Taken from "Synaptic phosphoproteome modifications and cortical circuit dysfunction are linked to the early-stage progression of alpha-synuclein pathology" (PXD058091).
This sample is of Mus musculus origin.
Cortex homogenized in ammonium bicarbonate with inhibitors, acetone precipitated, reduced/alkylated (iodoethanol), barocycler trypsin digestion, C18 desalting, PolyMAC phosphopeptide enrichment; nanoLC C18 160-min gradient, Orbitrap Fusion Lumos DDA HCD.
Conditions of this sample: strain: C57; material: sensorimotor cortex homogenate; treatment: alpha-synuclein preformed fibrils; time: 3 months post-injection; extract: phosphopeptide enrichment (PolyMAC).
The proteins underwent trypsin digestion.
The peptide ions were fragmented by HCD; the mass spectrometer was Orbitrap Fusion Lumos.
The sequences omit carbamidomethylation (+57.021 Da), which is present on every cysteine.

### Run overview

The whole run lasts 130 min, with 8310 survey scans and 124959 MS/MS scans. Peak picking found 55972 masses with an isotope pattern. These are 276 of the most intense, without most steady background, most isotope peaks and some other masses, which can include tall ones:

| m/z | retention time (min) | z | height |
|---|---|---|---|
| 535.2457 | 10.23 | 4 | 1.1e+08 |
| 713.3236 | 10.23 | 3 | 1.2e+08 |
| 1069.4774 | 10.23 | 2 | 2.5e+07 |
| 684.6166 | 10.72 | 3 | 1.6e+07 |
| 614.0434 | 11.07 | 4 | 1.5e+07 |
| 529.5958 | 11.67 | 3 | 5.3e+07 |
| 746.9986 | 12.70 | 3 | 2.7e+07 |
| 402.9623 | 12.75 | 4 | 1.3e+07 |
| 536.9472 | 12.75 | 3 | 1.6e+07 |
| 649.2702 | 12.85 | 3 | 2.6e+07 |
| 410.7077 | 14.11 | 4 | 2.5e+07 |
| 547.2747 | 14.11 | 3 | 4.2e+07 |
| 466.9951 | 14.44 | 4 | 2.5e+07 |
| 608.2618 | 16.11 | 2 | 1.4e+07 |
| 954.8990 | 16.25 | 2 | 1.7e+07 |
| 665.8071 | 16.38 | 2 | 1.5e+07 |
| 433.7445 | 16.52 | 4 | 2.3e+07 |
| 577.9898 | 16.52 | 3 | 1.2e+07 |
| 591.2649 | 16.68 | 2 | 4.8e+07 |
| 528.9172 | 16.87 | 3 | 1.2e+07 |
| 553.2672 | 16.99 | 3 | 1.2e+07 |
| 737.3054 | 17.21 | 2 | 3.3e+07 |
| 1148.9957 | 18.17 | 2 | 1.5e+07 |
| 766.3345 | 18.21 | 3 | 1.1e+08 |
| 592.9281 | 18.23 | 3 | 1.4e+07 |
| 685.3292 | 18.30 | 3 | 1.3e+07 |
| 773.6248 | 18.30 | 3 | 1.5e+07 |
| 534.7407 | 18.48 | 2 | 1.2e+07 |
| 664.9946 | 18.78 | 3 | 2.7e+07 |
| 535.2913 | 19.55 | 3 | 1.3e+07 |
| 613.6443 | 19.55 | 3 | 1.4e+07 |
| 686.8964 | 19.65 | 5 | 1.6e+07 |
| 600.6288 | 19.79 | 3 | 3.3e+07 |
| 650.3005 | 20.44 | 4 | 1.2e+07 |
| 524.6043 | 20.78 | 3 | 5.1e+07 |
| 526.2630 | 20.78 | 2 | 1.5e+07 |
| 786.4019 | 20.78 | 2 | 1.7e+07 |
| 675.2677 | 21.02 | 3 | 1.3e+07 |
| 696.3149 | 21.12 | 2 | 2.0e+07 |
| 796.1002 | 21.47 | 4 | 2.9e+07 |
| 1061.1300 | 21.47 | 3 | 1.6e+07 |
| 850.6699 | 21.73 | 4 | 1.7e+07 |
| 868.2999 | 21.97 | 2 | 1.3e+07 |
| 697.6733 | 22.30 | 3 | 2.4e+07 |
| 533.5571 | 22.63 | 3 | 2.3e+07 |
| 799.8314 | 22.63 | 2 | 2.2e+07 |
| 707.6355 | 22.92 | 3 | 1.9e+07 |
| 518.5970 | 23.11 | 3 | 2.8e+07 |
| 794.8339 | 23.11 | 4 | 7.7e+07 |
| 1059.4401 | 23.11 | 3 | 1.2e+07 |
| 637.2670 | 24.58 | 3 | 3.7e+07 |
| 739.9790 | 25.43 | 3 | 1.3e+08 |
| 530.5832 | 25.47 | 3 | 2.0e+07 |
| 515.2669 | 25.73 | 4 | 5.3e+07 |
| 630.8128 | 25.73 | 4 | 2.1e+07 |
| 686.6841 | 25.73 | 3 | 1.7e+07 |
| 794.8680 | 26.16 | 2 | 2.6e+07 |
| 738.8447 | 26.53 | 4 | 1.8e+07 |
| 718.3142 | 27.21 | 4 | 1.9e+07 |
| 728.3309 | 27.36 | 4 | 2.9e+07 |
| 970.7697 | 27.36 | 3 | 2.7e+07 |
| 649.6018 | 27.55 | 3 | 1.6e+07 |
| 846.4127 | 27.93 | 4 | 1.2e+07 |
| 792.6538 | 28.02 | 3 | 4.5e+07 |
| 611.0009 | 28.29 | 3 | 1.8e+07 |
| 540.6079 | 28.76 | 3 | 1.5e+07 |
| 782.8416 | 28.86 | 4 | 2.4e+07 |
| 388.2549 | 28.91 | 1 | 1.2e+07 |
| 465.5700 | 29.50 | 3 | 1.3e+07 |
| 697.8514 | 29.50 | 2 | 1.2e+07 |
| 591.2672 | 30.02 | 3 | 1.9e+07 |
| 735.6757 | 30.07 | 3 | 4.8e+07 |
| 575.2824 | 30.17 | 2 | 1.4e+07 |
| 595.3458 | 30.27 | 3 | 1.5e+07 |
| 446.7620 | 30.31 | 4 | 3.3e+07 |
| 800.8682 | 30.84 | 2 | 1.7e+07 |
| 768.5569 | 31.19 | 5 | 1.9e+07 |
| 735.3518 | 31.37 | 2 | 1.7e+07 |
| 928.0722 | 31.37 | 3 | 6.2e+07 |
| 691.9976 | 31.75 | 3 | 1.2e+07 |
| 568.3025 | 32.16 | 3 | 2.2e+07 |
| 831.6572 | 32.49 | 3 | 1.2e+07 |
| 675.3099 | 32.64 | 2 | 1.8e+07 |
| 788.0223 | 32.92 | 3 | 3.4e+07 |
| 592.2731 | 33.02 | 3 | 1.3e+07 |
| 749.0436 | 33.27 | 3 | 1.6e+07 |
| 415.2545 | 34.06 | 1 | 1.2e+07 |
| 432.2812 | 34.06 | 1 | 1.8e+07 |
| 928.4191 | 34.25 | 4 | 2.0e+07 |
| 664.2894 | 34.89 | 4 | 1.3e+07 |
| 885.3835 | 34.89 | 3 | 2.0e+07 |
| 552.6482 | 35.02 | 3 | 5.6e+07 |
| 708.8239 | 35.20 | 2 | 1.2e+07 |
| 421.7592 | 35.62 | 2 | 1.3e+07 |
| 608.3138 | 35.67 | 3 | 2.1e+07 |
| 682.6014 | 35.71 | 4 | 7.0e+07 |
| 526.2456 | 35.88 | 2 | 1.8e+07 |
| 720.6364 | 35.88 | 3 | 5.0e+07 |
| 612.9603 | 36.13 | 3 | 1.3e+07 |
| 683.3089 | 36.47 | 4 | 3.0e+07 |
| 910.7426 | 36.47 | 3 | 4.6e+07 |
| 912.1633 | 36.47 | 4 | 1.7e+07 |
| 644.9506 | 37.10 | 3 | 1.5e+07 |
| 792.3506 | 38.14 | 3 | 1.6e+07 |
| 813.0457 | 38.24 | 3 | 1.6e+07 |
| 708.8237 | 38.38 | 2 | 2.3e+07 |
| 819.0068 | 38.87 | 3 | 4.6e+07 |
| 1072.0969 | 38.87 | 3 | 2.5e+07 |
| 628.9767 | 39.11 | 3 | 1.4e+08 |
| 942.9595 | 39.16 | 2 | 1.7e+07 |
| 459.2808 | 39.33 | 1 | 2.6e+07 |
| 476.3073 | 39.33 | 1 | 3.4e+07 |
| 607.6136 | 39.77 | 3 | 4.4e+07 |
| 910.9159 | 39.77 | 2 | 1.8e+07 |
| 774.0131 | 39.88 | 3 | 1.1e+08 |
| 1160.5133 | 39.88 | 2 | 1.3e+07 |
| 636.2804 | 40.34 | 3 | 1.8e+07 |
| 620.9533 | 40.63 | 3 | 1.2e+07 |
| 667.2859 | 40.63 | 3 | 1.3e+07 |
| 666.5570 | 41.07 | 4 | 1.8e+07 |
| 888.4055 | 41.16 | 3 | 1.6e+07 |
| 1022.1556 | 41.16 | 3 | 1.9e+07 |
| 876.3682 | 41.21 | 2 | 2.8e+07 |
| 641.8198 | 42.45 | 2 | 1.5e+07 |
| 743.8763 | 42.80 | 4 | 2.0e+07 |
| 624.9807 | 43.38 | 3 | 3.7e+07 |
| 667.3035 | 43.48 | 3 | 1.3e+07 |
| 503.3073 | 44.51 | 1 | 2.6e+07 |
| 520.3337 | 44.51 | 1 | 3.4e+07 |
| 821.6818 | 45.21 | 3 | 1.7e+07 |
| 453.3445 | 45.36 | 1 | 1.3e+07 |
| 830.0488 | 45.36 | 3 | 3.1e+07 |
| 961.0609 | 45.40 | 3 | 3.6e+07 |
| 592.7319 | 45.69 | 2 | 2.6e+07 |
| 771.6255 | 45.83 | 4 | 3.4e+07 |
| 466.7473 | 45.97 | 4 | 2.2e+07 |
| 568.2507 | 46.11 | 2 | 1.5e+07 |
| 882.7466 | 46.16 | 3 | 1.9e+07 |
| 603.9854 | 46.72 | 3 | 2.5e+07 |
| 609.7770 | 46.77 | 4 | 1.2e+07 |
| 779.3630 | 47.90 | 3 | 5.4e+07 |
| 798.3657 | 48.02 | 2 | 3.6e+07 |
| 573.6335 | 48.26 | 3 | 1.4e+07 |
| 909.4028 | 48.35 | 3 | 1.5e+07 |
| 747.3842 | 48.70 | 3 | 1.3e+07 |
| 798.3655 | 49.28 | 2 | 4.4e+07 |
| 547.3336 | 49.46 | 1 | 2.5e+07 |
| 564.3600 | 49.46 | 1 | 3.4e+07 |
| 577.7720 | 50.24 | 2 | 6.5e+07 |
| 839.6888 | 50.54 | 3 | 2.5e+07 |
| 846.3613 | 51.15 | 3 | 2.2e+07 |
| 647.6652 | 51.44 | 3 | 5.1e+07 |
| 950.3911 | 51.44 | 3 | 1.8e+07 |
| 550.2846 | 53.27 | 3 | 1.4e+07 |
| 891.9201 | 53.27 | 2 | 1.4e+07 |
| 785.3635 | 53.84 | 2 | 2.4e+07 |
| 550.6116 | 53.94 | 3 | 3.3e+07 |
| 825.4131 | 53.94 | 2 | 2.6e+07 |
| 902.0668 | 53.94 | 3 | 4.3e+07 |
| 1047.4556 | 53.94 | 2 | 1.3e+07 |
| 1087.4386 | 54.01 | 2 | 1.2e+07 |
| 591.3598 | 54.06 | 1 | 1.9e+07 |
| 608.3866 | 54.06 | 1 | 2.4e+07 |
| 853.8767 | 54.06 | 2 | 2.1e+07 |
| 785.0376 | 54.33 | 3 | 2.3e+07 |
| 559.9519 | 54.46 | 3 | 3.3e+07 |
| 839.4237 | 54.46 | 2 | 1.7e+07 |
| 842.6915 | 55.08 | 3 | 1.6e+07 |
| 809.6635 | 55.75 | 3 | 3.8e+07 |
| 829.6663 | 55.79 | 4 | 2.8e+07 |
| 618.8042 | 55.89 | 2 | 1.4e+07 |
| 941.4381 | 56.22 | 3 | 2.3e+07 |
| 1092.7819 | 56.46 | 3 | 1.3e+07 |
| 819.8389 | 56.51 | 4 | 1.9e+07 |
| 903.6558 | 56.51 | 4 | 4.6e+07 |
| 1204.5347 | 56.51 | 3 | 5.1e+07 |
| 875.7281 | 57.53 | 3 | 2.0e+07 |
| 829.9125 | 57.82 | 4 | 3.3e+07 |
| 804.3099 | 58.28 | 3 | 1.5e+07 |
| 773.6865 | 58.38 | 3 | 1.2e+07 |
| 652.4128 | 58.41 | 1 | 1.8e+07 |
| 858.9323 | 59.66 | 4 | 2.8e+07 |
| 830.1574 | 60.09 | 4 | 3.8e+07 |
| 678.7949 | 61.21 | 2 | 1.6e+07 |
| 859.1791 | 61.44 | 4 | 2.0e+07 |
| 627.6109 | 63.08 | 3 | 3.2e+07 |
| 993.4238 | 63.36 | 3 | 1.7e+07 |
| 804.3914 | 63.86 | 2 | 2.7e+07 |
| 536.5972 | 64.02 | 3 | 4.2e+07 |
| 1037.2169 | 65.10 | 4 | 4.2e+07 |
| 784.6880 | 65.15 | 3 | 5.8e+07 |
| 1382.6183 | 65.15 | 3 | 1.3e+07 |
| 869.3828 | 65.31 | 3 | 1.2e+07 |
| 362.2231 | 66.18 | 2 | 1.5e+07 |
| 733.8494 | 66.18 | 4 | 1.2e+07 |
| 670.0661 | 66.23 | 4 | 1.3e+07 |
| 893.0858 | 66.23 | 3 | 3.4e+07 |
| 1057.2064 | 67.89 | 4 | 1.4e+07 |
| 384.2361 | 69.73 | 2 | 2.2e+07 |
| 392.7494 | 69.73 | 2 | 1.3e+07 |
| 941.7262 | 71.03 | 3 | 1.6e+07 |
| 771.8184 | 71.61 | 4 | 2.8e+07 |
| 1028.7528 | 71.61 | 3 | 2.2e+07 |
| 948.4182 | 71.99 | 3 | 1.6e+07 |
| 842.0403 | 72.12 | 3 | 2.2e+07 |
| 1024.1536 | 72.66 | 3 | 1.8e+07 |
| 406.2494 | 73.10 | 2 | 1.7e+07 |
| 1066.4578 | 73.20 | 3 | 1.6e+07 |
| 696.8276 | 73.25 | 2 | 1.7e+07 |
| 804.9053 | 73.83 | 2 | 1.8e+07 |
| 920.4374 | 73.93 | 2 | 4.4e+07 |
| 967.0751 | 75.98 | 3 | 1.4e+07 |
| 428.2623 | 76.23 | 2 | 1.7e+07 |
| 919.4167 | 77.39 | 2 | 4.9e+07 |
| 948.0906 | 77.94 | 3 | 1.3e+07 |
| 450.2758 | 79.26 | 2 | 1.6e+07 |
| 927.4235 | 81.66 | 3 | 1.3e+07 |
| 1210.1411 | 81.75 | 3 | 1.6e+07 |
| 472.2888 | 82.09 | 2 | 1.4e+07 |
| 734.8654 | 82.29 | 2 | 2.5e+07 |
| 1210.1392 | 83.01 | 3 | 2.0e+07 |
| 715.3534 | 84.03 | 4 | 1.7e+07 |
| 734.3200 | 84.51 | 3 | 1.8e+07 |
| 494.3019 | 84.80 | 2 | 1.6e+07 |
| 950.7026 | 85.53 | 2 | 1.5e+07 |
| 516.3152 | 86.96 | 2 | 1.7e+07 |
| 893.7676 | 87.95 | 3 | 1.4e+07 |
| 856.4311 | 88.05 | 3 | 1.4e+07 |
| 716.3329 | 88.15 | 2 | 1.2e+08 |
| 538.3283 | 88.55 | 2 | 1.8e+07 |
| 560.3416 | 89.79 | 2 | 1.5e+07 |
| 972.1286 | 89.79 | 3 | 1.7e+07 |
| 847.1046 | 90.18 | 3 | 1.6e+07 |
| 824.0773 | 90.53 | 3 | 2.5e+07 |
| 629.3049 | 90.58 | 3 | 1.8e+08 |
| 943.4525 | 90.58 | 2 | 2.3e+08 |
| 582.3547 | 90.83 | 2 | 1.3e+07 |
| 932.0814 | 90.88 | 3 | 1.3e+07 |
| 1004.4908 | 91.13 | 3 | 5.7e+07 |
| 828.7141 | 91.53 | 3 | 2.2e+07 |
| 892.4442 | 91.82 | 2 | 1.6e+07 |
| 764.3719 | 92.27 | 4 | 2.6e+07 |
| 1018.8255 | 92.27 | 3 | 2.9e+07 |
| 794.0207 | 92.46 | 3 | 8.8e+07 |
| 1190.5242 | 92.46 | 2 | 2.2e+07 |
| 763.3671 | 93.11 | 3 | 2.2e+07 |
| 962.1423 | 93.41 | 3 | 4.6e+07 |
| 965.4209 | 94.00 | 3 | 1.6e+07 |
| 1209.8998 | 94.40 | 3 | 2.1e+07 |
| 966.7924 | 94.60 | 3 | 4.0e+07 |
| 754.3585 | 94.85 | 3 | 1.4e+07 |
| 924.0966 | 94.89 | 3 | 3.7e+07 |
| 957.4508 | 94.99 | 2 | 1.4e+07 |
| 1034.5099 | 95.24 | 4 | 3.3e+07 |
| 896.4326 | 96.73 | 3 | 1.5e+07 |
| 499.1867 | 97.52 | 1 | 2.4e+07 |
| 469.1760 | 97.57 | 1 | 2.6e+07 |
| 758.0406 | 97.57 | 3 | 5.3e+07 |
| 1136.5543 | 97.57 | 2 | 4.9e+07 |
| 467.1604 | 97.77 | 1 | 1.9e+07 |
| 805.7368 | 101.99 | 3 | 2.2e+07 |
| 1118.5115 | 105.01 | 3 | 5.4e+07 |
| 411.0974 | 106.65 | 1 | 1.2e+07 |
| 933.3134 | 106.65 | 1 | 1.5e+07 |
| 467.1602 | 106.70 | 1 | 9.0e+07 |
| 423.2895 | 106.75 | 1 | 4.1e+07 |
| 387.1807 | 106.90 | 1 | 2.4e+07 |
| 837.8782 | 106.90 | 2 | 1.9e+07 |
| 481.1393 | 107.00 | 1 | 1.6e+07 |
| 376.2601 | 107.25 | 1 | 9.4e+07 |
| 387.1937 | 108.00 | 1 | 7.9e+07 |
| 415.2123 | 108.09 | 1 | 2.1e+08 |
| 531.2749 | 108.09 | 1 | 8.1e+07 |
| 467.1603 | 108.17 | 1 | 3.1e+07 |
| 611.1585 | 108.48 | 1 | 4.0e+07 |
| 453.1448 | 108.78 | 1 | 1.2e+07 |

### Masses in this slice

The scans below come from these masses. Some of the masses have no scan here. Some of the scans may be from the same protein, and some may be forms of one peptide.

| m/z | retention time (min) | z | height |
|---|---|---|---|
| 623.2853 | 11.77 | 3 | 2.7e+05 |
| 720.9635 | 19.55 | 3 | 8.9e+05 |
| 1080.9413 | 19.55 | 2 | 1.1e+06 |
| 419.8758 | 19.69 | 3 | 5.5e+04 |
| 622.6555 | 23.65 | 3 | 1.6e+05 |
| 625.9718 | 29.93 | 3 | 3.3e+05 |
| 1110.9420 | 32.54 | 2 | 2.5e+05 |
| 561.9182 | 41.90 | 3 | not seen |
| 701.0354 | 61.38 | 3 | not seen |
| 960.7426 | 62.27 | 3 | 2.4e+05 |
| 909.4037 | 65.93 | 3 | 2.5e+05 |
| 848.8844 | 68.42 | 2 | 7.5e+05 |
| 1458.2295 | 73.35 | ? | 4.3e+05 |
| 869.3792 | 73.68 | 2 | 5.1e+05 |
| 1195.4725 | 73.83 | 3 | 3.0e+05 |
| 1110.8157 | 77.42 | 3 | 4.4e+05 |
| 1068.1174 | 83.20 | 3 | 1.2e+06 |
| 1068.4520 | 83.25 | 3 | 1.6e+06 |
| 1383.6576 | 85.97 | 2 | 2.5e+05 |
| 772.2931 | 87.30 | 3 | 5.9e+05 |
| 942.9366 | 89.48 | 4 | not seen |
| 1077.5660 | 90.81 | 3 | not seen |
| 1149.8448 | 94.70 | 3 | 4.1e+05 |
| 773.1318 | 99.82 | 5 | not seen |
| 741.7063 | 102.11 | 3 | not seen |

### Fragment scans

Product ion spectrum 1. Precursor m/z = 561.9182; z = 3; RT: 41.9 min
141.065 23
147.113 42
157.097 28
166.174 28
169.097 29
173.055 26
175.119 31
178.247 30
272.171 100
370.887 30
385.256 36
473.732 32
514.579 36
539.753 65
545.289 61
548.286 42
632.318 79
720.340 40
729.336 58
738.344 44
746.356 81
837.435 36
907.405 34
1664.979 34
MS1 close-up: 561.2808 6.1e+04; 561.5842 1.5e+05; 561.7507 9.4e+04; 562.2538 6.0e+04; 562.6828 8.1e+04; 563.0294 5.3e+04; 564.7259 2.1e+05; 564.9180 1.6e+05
Best candidate: LMHSSS(+79.97)LTNSCIPR as its M+1 isotope - very weak; LMHS(+79.97)SSLTNSCIPR as its M+1 isotope - very weak; LMHSS(+79.97)SLTNSCIPR as its M+1 isotope - very weak; LMHSSSLT(+79.97)NSCIPR as its M+1 isotope - very weak
Positional isomers that this scan does not fully resolve.
Peak labels under the best match: 175.12 [y1]; 272.17 [y2]; 385.26 [y3]; 545.29 [y4]; 632.32 [y5]; 729.34 [y6-NH3]; 746.36 [y6]

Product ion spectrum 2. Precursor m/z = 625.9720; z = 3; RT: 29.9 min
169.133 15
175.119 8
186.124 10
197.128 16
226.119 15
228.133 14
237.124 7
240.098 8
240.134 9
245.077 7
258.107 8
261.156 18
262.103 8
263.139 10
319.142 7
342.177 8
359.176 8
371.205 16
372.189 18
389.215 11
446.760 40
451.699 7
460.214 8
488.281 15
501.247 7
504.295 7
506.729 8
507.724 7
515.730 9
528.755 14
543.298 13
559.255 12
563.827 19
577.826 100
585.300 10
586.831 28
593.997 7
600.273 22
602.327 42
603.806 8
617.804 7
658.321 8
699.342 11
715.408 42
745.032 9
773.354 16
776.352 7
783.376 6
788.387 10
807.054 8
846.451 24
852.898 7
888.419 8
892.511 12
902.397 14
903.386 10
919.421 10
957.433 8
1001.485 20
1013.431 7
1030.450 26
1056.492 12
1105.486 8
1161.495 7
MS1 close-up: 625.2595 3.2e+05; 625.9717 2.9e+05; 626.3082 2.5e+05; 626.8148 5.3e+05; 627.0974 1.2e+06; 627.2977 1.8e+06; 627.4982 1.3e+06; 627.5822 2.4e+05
Best candidate: ADFLTLPGGETETHSSGR as its M+1 isotope - very weak
Peak labels: 175.12 [y1]; 559.26 [y11++]; 773.35 [y7]; 1001.49 [b10]

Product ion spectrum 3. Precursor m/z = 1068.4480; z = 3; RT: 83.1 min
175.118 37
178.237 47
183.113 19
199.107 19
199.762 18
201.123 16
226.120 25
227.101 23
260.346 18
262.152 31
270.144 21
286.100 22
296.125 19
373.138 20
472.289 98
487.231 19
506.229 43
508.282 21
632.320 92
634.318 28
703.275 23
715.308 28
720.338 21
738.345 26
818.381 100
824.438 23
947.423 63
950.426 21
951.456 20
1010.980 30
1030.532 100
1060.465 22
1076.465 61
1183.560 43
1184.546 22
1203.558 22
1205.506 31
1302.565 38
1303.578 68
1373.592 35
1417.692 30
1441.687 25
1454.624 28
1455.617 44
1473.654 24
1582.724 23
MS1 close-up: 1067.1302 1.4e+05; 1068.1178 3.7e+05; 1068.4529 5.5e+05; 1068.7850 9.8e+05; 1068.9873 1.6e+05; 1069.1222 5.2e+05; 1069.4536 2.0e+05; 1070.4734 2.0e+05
Best candidate: ISSESFSSLSSDYLETS(+79.97)PEEEGECPLSR as its M+1 isotope - weak; ISSESFSSLSSDYLET(+79.97)SPEEEGECPLSR as its M+1 isotope - very weak; ISS(+79.97)ESFSSLSSDYLETSPEEEGECPLSR as its M+1 isotope - very weak; ISSES(+79.97)FSSLSSDYLETSPEEEGECPLSR as its M+1 isotope - very weak
Positional isomers that this scan does not fully resolve.
Peak labels under the best match: 175.12 [y1]; 183.11 [b2-H2O]; 201.12 [b2]; 262.15 [y2]; 270.14 [b3-H2O]; 472.29 [y4]; 632.32 [y5]; 818.38 [y7]; 947.42 [y8]; 1076.47 [y9]; 1205.51 [y10]; 1302.57 [y11]; 1303.58 [y11 isotope]

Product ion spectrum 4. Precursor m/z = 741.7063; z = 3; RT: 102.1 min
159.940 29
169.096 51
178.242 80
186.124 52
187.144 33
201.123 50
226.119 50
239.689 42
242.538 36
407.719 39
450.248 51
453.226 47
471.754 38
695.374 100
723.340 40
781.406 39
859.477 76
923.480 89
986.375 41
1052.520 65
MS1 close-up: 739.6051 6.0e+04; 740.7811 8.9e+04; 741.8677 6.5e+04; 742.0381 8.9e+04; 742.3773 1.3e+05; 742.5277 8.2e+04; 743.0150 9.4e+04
Best candidate: NVVHQLS(+79.97)VTLEDLYNGITK - strong; NVVHQLSVT(+79.97)LEDLYNGITK - very weak
Positional isomers that this scan does not fully resolve.
Peak labels under the best match: 186.12 [a2]; 201.12 [y4-NH3++]; 450.25 [b4]; 695.37 [y6]; 859.48 [b8-H3PO4]; 923.48 [y8]; 1052.52 [y9]

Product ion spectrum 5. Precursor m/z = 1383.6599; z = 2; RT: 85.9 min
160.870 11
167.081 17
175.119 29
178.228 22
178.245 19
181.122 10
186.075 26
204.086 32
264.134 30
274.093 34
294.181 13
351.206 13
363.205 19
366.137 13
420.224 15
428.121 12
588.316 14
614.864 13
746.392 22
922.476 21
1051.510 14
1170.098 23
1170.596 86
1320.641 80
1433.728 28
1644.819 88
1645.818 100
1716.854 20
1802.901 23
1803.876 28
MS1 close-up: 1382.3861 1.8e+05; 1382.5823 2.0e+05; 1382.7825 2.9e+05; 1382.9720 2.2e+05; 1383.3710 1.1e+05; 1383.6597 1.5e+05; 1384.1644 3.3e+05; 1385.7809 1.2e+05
Best candidate: YPS(+79.97)PPVGSVSAPNLPTAEENLEYVR - moderate; Y(+79.97)PSPPVGSVSAPNLPTAEENLEYVR - very weak
Positional isomers that this scan does not fully resolve.
Peak labels under the best match: 175.12 [y1]; 294.18 [internal-PPV]; 420.22 [y3-NH3]; 428.12 [b3]; 1051.51 [y8]; 1170.10 [y22++]; 1320.64 [y11]; 1433.73 [y12]; 1644.82 [y14]; 1645.82 [y14 isotope]; 1802.90 [y16]

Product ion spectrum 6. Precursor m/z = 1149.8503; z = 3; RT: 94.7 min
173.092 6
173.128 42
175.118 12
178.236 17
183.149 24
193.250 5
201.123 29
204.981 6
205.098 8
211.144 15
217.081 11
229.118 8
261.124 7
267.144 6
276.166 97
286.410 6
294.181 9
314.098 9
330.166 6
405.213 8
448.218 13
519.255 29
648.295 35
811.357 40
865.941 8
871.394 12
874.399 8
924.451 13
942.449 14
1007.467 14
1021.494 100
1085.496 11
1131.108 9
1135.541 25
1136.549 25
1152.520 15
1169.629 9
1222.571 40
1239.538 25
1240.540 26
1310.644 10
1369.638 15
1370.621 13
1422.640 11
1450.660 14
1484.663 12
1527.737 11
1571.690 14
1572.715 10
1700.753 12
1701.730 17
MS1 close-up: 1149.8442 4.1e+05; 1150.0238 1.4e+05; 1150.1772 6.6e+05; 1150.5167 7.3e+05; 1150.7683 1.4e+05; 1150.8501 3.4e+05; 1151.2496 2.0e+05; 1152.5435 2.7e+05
Best candidate: SLFGFSGSHSYS(+79.97)PITVESDFSNPLYEAGDTR - weak; SLFGFS(+79.97)GSHSYSPITVESDFSNPLYEAGDTR - very weak; SLFGFSGS(+79.97)HSYSPITVESDFSNPLYEAGDTR - very weak; SLFGFSGSHS(+79.97)YSPITVESDFSNPLYEAGDTR - very weak
Positional isomers that this scan does not fully resolve.
Peak labels under the best match: 173.13 [a2]; 175.12 [y1]; 183.15 [internal-PI-CO]; 201.12 [b2]; 205.10 [internal-FG]; 211.14 [internal-PI]; 217.08 [internal-ES]; 229.12 [internal-VE]; 276.17 [y2]; 330.17 [internal-TVE]; 405.21 [b4]; 448.22 [y4]; 519.26 [y5]; 648.30 [y6]; 811.36 [y7]; 874.40 [b16++]; 924.45 [y8]; 1007.47 [b10]; 1021.49 [y9]; 1135.54 [y10]; 1136.55 [y10 isotope]; 1152.52 [b11-H2O]; 1222.57 [y11]; 1239.54 [b12-H3PO4]; 1240.54 [b12-H3PO4 isotope]; 1369.64 [y12]; 1484.66 [y13]; 1571.69 [y14]; 1700.75 [y15]

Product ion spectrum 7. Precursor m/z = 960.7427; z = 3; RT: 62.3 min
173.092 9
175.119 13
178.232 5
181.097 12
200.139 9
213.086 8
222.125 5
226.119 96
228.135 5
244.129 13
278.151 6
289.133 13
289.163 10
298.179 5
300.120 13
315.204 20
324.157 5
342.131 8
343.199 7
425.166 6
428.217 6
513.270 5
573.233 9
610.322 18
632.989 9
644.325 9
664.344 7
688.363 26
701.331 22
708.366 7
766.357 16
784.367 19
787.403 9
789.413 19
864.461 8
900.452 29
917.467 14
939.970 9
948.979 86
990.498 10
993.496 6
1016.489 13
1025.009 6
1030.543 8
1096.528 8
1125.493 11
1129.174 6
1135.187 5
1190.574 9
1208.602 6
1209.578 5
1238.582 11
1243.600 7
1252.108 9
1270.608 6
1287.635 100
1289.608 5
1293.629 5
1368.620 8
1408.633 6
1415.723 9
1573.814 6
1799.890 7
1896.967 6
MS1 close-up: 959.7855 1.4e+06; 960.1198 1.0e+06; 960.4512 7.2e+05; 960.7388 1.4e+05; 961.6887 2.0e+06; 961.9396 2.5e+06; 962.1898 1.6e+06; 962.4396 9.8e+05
Best candidate: DNSS(+79.97)IDKEDNQSVCSQESLFLDNR - very weak; DNS(+79.97)SIDKEDNQSVCSQESLFLDNR - very weak; DNSSIDKEDNQS(+79.97)VCSQESLFLDNR - very weak
Positional isomers that this scan does not fully resolve.
Peak labels under the best match: 175.12 [y1]; 289.16 [y2]; 324.16 [y5-NH3++]; 664.34 [y5]; 864.46 [y7]; 993.50 [y8]; 1190.57 [y10-H2O]; 1208.60 [y10]; 1368.62 [y11]

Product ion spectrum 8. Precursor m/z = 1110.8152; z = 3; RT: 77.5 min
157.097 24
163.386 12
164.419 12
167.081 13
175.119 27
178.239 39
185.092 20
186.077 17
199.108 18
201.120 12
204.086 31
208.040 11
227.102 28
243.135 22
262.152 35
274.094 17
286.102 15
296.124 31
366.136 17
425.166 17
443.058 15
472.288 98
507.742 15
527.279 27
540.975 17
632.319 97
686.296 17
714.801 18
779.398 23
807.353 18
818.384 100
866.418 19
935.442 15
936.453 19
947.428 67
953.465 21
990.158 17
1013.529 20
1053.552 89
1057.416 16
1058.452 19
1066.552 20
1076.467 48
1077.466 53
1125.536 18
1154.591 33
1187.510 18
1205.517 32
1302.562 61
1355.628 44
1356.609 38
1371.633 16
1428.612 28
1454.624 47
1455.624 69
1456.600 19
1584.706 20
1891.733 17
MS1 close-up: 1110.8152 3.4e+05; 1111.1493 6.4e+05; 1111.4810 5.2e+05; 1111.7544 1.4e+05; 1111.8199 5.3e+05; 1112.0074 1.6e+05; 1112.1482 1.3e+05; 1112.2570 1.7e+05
Best candidate: KISSESFSSLSSDYLETS(+79.97)PEEEGECPLSR - strong
Peak labels: 175.12 [y1]; 199.11 [internal-PE-CO]; 227.10 [internal-PE]; 243.14 [internal-LE]; 262.15 [y2]; 472.29 [y4]; 527.28 [b5-H2O]; 632.32 [b6]; 686.30 [y12-H3PO4++]; 779.40 [b7]; 818.38 [y7]; 866.42 [b8]; 935.44 [b9-H2O]; 947.43 [y8]; 953.47 [b9]; 1058.45 [y9-H2O]; 1066.55 [b10]; 1076.47 [y9]; 1077.47 [y9 isotope]; 1187.51 [y10-H2O]; 1205.52 [y10]; 1302.56 [y11]; 1355.63 [b13]

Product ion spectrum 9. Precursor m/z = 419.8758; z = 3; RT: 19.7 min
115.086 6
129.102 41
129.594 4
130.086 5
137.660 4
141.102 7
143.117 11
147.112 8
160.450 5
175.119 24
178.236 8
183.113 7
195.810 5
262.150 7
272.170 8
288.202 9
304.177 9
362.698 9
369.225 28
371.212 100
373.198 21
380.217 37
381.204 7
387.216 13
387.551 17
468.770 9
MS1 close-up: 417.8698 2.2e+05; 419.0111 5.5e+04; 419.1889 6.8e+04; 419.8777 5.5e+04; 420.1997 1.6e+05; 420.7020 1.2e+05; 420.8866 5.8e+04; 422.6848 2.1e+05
Best candidate: no confident match

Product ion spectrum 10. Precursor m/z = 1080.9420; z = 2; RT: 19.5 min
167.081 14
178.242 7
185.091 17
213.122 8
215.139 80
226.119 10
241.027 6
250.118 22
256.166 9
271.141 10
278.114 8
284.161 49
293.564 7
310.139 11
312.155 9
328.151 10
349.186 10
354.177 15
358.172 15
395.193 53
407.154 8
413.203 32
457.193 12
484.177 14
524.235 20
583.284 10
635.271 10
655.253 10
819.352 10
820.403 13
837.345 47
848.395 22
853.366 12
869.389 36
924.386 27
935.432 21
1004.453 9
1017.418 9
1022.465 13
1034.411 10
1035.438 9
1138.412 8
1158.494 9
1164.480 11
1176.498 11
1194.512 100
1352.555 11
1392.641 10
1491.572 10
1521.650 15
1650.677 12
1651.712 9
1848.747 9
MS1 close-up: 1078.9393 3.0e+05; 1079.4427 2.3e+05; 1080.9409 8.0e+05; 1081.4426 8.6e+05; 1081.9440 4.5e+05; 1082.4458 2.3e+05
Best candidate: AAQSPQQHSSGDPTEEES(+79.97)PV - very strong
Peak labels: 167.08 [internal-SP-H2O]; 185.09 [internal-SP]; 215.14 [y2]; 226.12 [internal-PQ]; 271.14 [b3]; 284.16 [y3-H3PO4]; 310.14 [internal-PTE-H2O]; 328.15 [internal-PTE]; 354.18 [internal-PQQ]; 358.17 [b4]; 413.20 [y4-H3PO4]; 457.19 [internal-PTEE]; 583.28 [b6]; 820.40 [a8]; 848.40 [b8]; 853.37 [y16-H3PO4++]; 869.39 [y8-H3PO4]; 935.43 [b9]; 1004.45 [b10-H2O]; 1022.47 [b10]; 1176.50 [b12-H2O]; 1194.51 [b12]; 1352.56 [y13-H3PO4]; 1521.65 [b15]; 1650.68 [b16]; 1848.75 [b18-H3PO4]

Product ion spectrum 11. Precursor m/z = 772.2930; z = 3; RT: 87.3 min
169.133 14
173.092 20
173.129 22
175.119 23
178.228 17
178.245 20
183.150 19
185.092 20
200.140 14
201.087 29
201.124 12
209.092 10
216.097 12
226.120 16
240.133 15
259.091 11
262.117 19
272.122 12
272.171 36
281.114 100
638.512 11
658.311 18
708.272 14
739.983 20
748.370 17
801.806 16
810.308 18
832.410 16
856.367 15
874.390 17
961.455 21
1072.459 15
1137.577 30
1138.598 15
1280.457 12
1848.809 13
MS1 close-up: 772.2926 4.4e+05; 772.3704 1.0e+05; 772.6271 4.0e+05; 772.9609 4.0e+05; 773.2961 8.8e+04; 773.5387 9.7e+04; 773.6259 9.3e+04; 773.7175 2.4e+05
Best candidate: AEAKEESEES(+79.97)DEDMGFGLFD - weak; AEAKEES(+79.97)EESDEDMGFGLFD - very weak
Positional isomers that this scan does not fully resolve.
Peak labels under the best match: 173.09 [a2]; 201.09 [b2]; 262.12 [internal-GFG]; 272.12 [b3]; 281.11 [y2]; 658.31 [b6]; 810.31 [b15-H3PO4++]; 856.37 [b8-H2O]; 874.39 [b8]; 1072.46 [b10-H3PO4]

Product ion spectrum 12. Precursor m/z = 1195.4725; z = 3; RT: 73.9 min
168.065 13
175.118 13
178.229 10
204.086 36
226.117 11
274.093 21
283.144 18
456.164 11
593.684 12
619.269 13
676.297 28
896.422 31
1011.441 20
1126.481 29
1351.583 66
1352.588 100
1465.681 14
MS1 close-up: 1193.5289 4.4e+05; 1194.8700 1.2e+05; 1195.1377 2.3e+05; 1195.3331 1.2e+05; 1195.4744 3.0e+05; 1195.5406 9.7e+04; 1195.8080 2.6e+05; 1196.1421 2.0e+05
Best candidate: FYYS(+79.97)EEDHGDGCSYTDLLPQDDGGGGGYSSVR as its M+1 isotope - very weak; FYYSEEDHGDGCS(+79.97)YTDLLPQDDGGGGGYSSVR as its M+1 isotope - very weak; FYYSEEDHGDGCSYT(+79.97)DLLPQDDGGGGGYSSVR as its M+1 isotope - very weak; FY(+79.97)YSEEDHGDGCSYTDLLPQDDGGGGGYSSVR as its M+1 isotope - very weak
Positional isomers that this scan does not fully resolve.
Peak labels under the best match: 175.12 [y1]; 226.12 [internal-PQ]; 283.14 [a2]; 619.27 [y13-NH3++]; 676.30 [y14++]; 896.42 [y10]; 1011.44 [y11]; 1126.48 [y12]; 1351.58 [y14]; 1352.59 [y14 isotope]

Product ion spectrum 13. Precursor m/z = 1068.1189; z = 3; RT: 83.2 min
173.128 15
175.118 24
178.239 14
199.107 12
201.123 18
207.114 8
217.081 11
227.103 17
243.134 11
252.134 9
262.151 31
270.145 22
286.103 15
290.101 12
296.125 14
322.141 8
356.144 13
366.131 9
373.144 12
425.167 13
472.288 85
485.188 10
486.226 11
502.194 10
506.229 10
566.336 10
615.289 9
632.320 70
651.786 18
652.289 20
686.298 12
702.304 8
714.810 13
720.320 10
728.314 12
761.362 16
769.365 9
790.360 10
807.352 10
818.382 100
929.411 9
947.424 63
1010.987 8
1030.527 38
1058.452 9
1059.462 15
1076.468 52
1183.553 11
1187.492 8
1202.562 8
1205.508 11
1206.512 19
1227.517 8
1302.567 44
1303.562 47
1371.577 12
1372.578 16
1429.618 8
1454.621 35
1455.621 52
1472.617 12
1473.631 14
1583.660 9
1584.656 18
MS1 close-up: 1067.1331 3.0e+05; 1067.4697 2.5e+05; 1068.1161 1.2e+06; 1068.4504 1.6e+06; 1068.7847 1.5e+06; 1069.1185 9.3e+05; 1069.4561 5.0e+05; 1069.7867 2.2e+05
Against scan 8, the neutral mass is about 128.09 Da lighter. Recurring here: scan 8's y1, y2, y4, y7, y8, y9, y10 and y11.
Best candidate: ISSESFSSLSSDYLETS(+79.97)PEEEGECPLSR - strong
Peak labels: 173.13 [a2]; 175.12 [y1]; 199.11 [internal-PE-CO]; 201.12 [b2]; 217.08 [internal-SE]; 227.10 [internal-PE]; 243.13 [internal-LE]; 262.15 [y2]; 270.15 [b3-H2O]; 290.10 [internal-SSD]; 322.14 [internal-SFS]; 356.14 [internal-PEE]; 366.13 [internal-SDY]; 472.29 [y4]; 485.19 [internal-PEEE]; 615.29 [y5-NH3]; 632.32 [y5]; 651.79 [y11++]; 652.29 [y11++ isotope]; 686.30 [y12-H3PO4++]; 720.32 [b7-H2O]; 761.36 [y6]; 807.35 [b8-H2O]; 818.38 [y7]; 929.41 [y8-H2O]; 947.42 [y8]; 1058.45 [y9-H2O]; 1076.47 [y9]; 1187.49 [y10-H2O]; 1205.51 [y10]; 1302.57 [y11]; 1303.56 [y11 isotope]; 1371.58 [y12-H3PO4]; 1372.58 [b13-H2O]

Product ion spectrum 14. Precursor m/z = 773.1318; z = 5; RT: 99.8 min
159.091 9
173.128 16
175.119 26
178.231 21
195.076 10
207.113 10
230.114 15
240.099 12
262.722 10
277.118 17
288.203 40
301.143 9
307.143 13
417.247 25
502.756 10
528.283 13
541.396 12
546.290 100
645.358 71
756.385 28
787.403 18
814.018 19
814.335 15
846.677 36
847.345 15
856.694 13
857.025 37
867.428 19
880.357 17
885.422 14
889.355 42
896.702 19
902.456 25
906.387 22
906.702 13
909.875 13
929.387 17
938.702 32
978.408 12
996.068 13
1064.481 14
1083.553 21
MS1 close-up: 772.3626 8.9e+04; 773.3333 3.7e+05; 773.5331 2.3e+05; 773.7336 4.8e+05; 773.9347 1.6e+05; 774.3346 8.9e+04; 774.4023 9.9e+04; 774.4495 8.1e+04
Best candidate: SAKDS(+79.97)DDEEEVVHVDRDHFMDEFFEQVEEIR - very weak; S(+79.97)AKDSDDEEEVVHVDRDHFMDEFFEQVEEIR - very weak
Positional isomers that this scan does not fully resolve.
Peak labels under the best match: 175.12 [y1]; 277.12 [internal-EF]; 288.20 [y2]; 417.25 [y3]; 528.28 [y4-H2O]; 546.29 [y4]; 645.36 [y5]; 756.39 [y6-NH3]; 885.42 [y7-NH3]; 889.36 [b22+++]; 902.46 [y7]

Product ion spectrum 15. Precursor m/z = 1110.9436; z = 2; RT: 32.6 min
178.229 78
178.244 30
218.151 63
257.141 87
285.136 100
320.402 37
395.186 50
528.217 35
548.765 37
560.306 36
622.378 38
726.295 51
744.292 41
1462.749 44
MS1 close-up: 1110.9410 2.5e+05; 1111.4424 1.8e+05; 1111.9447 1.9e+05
Best candidate: HFQDSEFS(+79.97)SSQGEDENVAK - weak; HFQDSEFSSS(+79.97)QGEDENVAK - very weak; HFQDSEFSS(+79.97)SQGEDENVAK - very weak
Positional isomers that this scan does not fully resolve.
Peak labels under the best match: 218.15 [y2]; 257.14 [a2]; 285.14 [b2]; 395.19 [b3-H2O]; 528.22 [b4]; 560.31 [y5]; 726.30 [b6-H2O]; 744.29 [b6]

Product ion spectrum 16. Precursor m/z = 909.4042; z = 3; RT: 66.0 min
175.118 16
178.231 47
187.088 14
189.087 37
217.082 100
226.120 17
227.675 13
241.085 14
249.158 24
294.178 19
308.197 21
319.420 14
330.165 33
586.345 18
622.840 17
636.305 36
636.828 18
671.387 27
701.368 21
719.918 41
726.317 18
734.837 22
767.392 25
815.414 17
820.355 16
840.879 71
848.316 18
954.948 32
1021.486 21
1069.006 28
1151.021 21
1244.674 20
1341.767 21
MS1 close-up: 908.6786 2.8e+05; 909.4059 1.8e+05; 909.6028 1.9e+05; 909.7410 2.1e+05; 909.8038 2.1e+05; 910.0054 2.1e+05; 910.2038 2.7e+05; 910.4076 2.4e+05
Best candidate: SELYLDLNPDQS(+79.97)PTEQDDRTPGR - strong
Peak labels: 175.12 [y1]; 189.09 [a2]; 217.08 [b2]; 330.17 [b3]; 586.35 [y5]; 636.31 [y11++]; 701.37 [y6]; 734.84 [y13-H3PO4++]; 840.88 [y15-H3PO4++]

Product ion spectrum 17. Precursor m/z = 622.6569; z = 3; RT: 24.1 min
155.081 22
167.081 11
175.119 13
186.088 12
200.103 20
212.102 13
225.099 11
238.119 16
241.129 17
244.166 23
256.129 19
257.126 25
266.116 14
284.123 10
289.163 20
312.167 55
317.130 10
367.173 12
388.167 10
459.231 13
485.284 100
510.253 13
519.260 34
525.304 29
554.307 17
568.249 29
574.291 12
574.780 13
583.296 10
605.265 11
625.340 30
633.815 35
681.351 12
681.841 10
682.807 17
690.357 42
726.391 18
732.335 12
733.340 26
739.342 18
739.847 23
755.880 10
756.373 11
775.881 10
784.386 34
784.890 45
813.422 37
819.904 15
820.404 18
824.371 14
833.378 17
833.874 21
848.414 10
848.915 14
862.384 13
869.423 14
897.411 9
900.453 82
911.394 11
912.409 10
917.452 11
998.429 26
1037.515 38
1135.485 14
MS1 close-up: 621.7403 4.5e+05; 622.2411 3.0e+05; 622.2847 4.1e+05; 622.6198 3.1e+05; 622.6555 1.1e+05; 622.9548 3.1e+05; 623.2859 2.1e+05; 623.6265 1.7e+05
Best candidate: SGLRYVCLSETAEKPR - weak; LLAGFMGVMNNMRKQR - very weak
The evidence is split between these peptides.
Peak labels under the best match: 175.12 [y1]; 289.16 [b5++]; 459.23 [y8++]; 510.25 [b9-NH3++]; 574.29 [b10-H2O++]; 574.78 [b10-NH3++]; 583.30 [b10++]; 633.82 [b11++]; 813.42 [y7-NH3]; 900.45 [y8-NH3]; 917.45 [y8]

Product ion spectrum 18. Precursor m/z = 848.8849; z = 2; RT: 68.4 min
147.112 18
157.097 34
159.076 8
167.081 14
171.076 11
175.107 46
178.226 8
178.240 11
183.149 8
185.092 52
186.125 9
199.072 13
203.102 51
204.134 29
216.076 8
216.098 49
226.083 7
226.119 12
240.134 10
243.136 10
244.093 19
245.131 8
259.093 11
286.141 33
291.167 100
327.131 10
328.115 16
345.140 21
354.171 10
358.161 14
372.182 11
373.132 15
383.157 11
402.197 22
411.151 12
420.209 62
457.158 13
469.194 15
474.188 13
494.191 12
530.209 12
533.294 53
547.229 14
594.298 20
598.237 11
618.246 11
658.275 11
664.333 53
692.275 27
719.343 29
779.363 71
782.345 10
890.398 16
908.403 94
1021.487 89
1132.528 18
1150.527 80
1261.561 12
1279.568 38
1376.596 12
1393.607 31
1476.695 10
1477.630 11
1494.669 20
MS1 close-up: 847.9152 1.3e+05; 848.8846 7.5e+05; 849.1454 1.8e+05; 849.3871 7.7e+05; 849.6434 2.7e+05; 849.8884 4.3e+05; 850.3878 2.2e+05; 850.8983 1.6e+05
Best candidate: TTTNEELEDMLESGK - very strong
Peak labels: 147.11 [y1]; 175.11 [a2]; 185.09 [b2-H2O]; 186.13 [y2-H2O]; 203.10 [b2]; 204.13 [y2]; 216.10 [internal-TN]; 226.08 [internal-NE-H2O]; 243.14 [internal-EL]; 244.09 [internal-NE]; 245.13 [internal-ML]; 259.09 [internal-EE]; 286.14 [b3-H2O]; 291.17 [y3]; 327.13 [internal-TNE-H2O]; 345.14 [internal-TNE]; 358.16 [internal-LED]; 373.13 [internal-NEE]; 402.20 [y4-H2O]; 420.21 [y4]; 530.21 [b5-NH3]; 533.29 [y5]; 547.23 [b5]; 658.28 [b6-H2O]; 664.33 [y6]; 779.36 [y7]; 890.40 [y8-H2O]; 908.40 [y8]; 1021.49 [y9]; 1132.53 [y10-H2O]; 1150.53 [y10]; 1261.56 [y11-H2O]; 1279.57 [y11]; 1376.60 [y12-NH3]; 1393.61 [y12]; 1477.63 [y13-NH3]; 1494.67 [y13]

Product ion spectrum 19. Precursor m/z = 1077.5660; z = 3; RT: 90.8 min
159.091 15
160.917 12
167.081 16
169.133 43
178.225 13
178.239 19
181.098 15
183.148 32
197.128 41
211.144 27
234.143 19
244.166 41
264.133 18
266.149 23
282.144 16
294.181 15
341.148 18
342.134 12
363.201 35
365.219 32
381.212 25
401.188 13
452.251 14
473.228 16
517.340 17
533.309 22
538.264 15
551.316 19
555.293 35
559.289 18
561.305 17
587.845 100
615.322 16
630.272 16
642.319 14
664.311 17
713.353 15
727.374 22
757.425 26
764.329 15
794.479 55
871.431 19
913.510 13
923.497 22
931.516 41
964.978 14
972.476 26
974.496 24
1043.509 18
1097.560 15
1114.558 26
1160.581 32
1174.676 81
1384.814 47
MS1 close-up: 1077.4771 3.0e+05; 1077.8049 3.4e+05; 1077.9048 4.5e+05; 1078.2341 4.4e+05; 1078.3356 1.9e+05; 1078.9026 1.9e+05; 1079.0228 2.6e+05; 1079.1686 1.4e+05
Best candidate: SADTPSAPS(+79.97)PPPTPAPVPVPLPPSVPAPVSVPK - weak; SADTPSAPSPPPT(+79.97)PAPVPVPLPPSVPAPVSVPK - very weak
Positional isomers that this scan does not fully resolve.
Peak labels under the best match: 244.17 [y2]; 264.13 [internal-PPS-H2O]; 266.15 [internal-PAP]; 282.14 [internal-PPS]; 294.18 [internal-PVP]; 365.22 [internal-PAPV]; 381.21 [internal-PPSV]; 452.25 [internal-PSVPA]; 551.32 [internal-PAPVSV]; 561.31 [internal-PPPTPA]; 587.85 [y12++]; 630.27 [b7]; 794.48 [y8]; 1174.68 [y12]; 1384.81 [y14]

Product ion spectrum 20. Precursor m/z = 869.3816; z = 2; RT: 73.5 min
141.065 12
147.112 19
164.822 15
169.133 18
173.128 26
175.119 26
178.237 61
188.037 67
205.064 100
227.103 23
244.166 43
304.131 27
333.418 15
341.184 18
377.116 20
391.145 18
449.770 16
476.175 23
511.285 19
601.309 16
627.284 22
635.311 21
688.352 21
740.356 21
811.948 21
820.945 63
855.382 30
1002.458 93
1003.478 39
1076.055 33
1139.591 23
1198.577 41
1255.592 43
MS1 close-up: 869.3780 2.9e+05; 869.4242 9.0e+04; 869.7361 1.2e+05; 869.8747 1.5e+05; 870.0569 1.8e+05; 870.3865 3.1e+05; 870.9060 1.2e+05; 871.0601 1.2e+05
Best candidate: GM(+15.99)YDGPVFDLTTT(+79.97)PK - moderate; GM(+15.99)YDGPVFDLTT(+79.97)TPK - very weak; GM(+15.99)YDGPVFDLT(+79.97)TTPK - very weak
Positional isomers that this scan does not fully resolve.
Peak labels under the best match: 141.07 [b2-CH4SO]; 147.11 [y1]; 205.06 [b2]; 244.17 [y2]; 304.13 [b3-CH4SO]; 476.18 [b5-CH4SO]; 627.28 [y5]; 740.36 [y6]; 855.38 [y7]; 1002.46 [y8]; 1198.58 [y10]; 1255.59 [y11]

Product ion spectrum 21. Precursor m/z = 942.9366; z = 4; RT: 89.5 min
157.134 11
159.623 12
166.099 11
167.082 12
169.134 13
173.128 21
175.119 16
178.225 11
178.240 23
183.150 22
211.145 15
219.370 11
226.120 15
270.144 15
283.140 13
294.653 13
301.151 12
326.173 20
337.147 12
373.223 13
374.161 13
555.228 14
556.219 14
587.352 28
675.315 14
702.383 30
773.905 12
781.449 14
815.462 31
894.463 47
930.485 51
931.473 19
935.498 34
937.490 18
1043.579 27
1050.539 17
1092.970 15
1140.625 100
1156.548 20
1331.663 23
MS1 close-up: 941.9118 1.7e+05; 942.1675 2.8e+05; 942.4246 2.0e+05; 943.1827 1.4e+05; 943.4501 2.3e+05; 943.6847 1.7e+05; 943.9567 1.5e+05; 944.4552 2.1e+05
Best candidate: VNSLCTDDDSPHKQFSTSSIDLT(+79.97)PLDIDTLPTR - very weak; VNSLCTDDDS(+79.97)PHKQFSTSSIDLTPLDIDTLPTR - very weak; VNSLCTDDDSPHKQFS(+79.97)TSSIDLTPLDIDTLPTR - very weak; VNSLCTDDDSPHKQFSTSS(+79.97)IDLTPLDIDTLPTR - very weak
Positional isomers that this scan does not fully resolve.
Peak labels under the best match: 175.12 [y1]; 183.15 [internal-PL-CO]; 211.15 [internal-PL]; 283.14 [b3-H2O]; 301.15 [b3]; 326.17 [internal-PLD]; 373.22 [y3]; 587.35 [y5]; 675.32 [b6]; 702.38 [y6]; 815.46 [y7]; 930.49 [y8]; 1043.58 [y9]; 1140.63 [y10]; 1331.66 [y23++]

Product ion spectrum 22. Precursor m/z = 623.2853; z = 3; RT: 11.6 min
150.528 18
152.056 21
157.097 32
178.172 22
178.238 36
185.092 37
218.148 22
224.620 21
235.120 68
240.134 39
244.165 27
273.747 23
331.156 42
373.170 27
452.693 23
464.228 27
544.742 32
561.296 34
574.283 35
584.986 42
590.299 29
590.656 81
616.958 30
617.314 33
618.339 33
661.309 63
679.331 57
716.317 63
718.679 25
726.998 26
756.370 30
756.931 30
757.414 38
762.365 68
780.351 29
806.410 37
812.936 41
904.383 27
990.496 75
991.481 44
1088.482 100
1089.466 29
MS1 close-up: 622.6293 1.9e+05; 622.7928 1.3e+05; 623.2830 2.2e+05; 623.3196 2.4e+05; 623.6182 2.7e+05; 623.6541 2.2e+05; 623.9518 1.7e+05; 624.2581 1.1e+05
Best candidate: HPASAQSTPSSTPHAS(+79.97)PK - strong
Peak labels: 157.10 [y3-H3PO4++]; 185.09 [internal-PS]; 235.12 [b2]; 244.17 [y2]; 331.16 [b7-H2O++]; 373.17 [internal-STPS]; 452.69 [y8++]; 464.23 [b5]; 544.74 [y10++]; 574.28 [b6-H2O]; 618.34 [y6-H3PO4]; 661.31 [b7-H2O]; 716.32 [y6]; 762.37 [b8-H2O]; 780.35 [b8]; 806.41 [y8-H3PO4]; 904.38 [y8]; 990.50 [y10-H3PO4]; 1088.48 [y10]

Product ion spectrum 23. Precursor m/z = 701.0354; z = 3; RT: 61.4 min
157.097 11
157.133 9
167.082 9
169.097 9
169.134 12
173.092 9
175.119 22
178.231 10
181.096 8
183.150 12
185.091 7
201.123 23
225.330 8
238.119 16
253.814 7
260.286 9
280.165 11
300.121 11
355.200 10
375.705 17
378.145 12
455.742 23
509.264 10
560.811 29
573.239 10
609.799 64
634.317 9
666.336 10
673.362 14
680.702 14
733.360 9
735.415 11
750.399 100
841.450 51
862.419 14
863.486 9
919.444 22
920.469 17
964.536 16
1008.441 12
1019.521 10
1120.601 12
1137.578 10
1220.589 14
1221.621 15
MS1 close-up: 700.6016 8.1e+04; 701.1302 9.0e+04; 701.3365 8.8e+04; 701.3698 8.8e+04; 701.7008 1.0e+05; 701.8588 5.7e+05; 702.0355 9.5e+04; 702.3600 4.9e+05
Best candidate: DIDKQYVGFATLPNQVHR - strong
Peak labels: 175.12 [y1]; 201.12 [a2]; 375.71 [y6++]; 750.40 [y6]; 862.42 [b7]; 863.49 [y7]; 919.44 [b8]; 964.54 [y8]; 1137.58 [b10]; 1220.59 [b11-H2O]

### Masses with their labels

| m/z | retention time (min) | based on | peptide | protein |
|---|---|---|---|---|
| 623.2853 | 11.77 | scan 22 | HPASAQSTPSSTPHAS(+79.97)PK | P33monox |
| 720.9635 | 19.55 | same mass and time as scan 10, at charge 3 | AAQSPQQHSSGDPTEEES(+79.97)PV | Slc16a1 |
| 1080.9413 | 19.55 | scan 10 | AAQSPQQHSSGDPTEEES(+79.97)PV | Slc16a1 |
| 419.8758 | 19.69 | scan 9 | unlabelled | - |
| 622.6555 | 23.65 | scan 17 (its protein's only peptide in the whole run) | SGLRYVCLSETAEKPR (only a guess) | Adarb2, if the peptide is right (rests on one peptide) |
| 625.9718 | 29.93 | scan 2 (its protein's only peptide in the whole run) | ADFLTLPGGETETHSSGR as its M+1 isotope (only a guess) | Fmn1, if the peptide is right (rests on one peptide) |
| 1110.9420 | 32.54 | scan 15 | HFQDSEFS(+79.97)SSQGEDENVAK (site uncertain) | Fam169a |
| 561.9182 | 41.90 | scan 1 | LMHSSS(+79.97)LTNSCIPR as its M+1 isotope (site uncertain) | Pde4d |
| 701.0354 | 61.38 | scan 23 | DIDKQYVGFATLPNQVHR | Septin5 |
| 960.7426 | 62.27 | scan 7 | DNSS(+79.97)IDKEDNQSVCSQESLFLDNR (site uncertain) | Arpp21 |
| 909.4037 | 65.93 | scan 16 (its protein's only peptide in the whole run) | SELYLDLNPDQS(+79.97)PTEQDDRTPGR | Fmn1 (rests on one peptide) |
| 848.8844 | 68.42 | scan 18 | TTTNEELEDMLESGK | Stx1b |
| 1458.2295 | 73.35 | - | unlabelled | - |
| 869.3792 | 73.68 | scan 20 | GM(+15.99)YDGPVFDLTTT(+79.97)PK (site uncertain) | Dpysl3 |
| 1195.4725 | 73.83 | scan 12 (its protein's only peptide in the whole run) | FYYS(+79.97)EEDHGDGCSYTDLLPQDDGGGGGYSSVR as its M+1 isotope (only a guess) | Kcna4, if the peptide is right (rests on one peptide) |
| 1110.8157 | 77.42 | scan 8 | KISSESFSSLSSDYLETS(+79.97)PEEEGECPLSR | Gucy1a2 |
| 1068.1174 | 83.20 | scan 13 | ISSESFSSLSSDYLETS(+79.97)PEEEGECPLSR | Gucy1a2 |
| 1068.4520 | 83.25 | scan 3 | ISSESFSSLSSDYLETS(+79.97)PEEEGECPLSR as its M+1 isotope (only a guess) | Gucy1a2, if the peptide is right |
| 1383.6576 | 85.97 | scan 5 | YPS(+79.97)PPVGSVSAPNLPTAEENLEYVR (site uncertain) | Crkl |
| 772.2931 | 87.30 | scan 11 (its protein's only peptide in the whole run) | AEAKEESEES(+79.97)DEDMGFGLFD (site uncertain) | Rplp0 (rests on one peptide) |
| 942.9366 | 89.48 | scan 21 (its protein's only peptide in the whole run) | VNSLCTDDDSPHKQFSTSSIDLT(+79.97)PLDIDTLPTR (only a guess) | Grid2, if the peptide is right (rests on one peptide) |
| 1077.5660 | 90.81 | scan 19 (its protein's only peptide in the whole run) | SADTPSAPS(+79.97)PPPTPAPVPVPLPPSVPAPVSVPK (only a guess) | Eps8, if the peptide is right (rests on one peptide) |
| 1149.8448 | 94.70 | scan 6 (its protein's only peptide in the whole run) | SLFGFSGSHSYS(+79.97)PITVESDFSNPLYEAGDTR (site uncertain) | Sez6l2 (rests on one peptide) |
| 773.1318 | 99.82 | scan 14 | SAKDS(+79.97)DDEEEVVHVDRDHFMDEFFEQVEEIR (only a guess) | Stx1b, if the peptide is right |
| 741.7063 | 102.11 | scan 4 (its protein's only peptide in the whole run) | NVVHQLS(+79.97)VTLEDLYNGITK (site uncertain) | Dnaja4 (rests on one peptide) |

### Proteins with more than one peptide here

- Scans 8 and 13: 2 peptides of Guanylate cyclase soluble subunit alpha-2 (Gucy1a2, F8VQK3). These scans cover residues 5-33 of its 730 residues. Scan 3 may belong here too.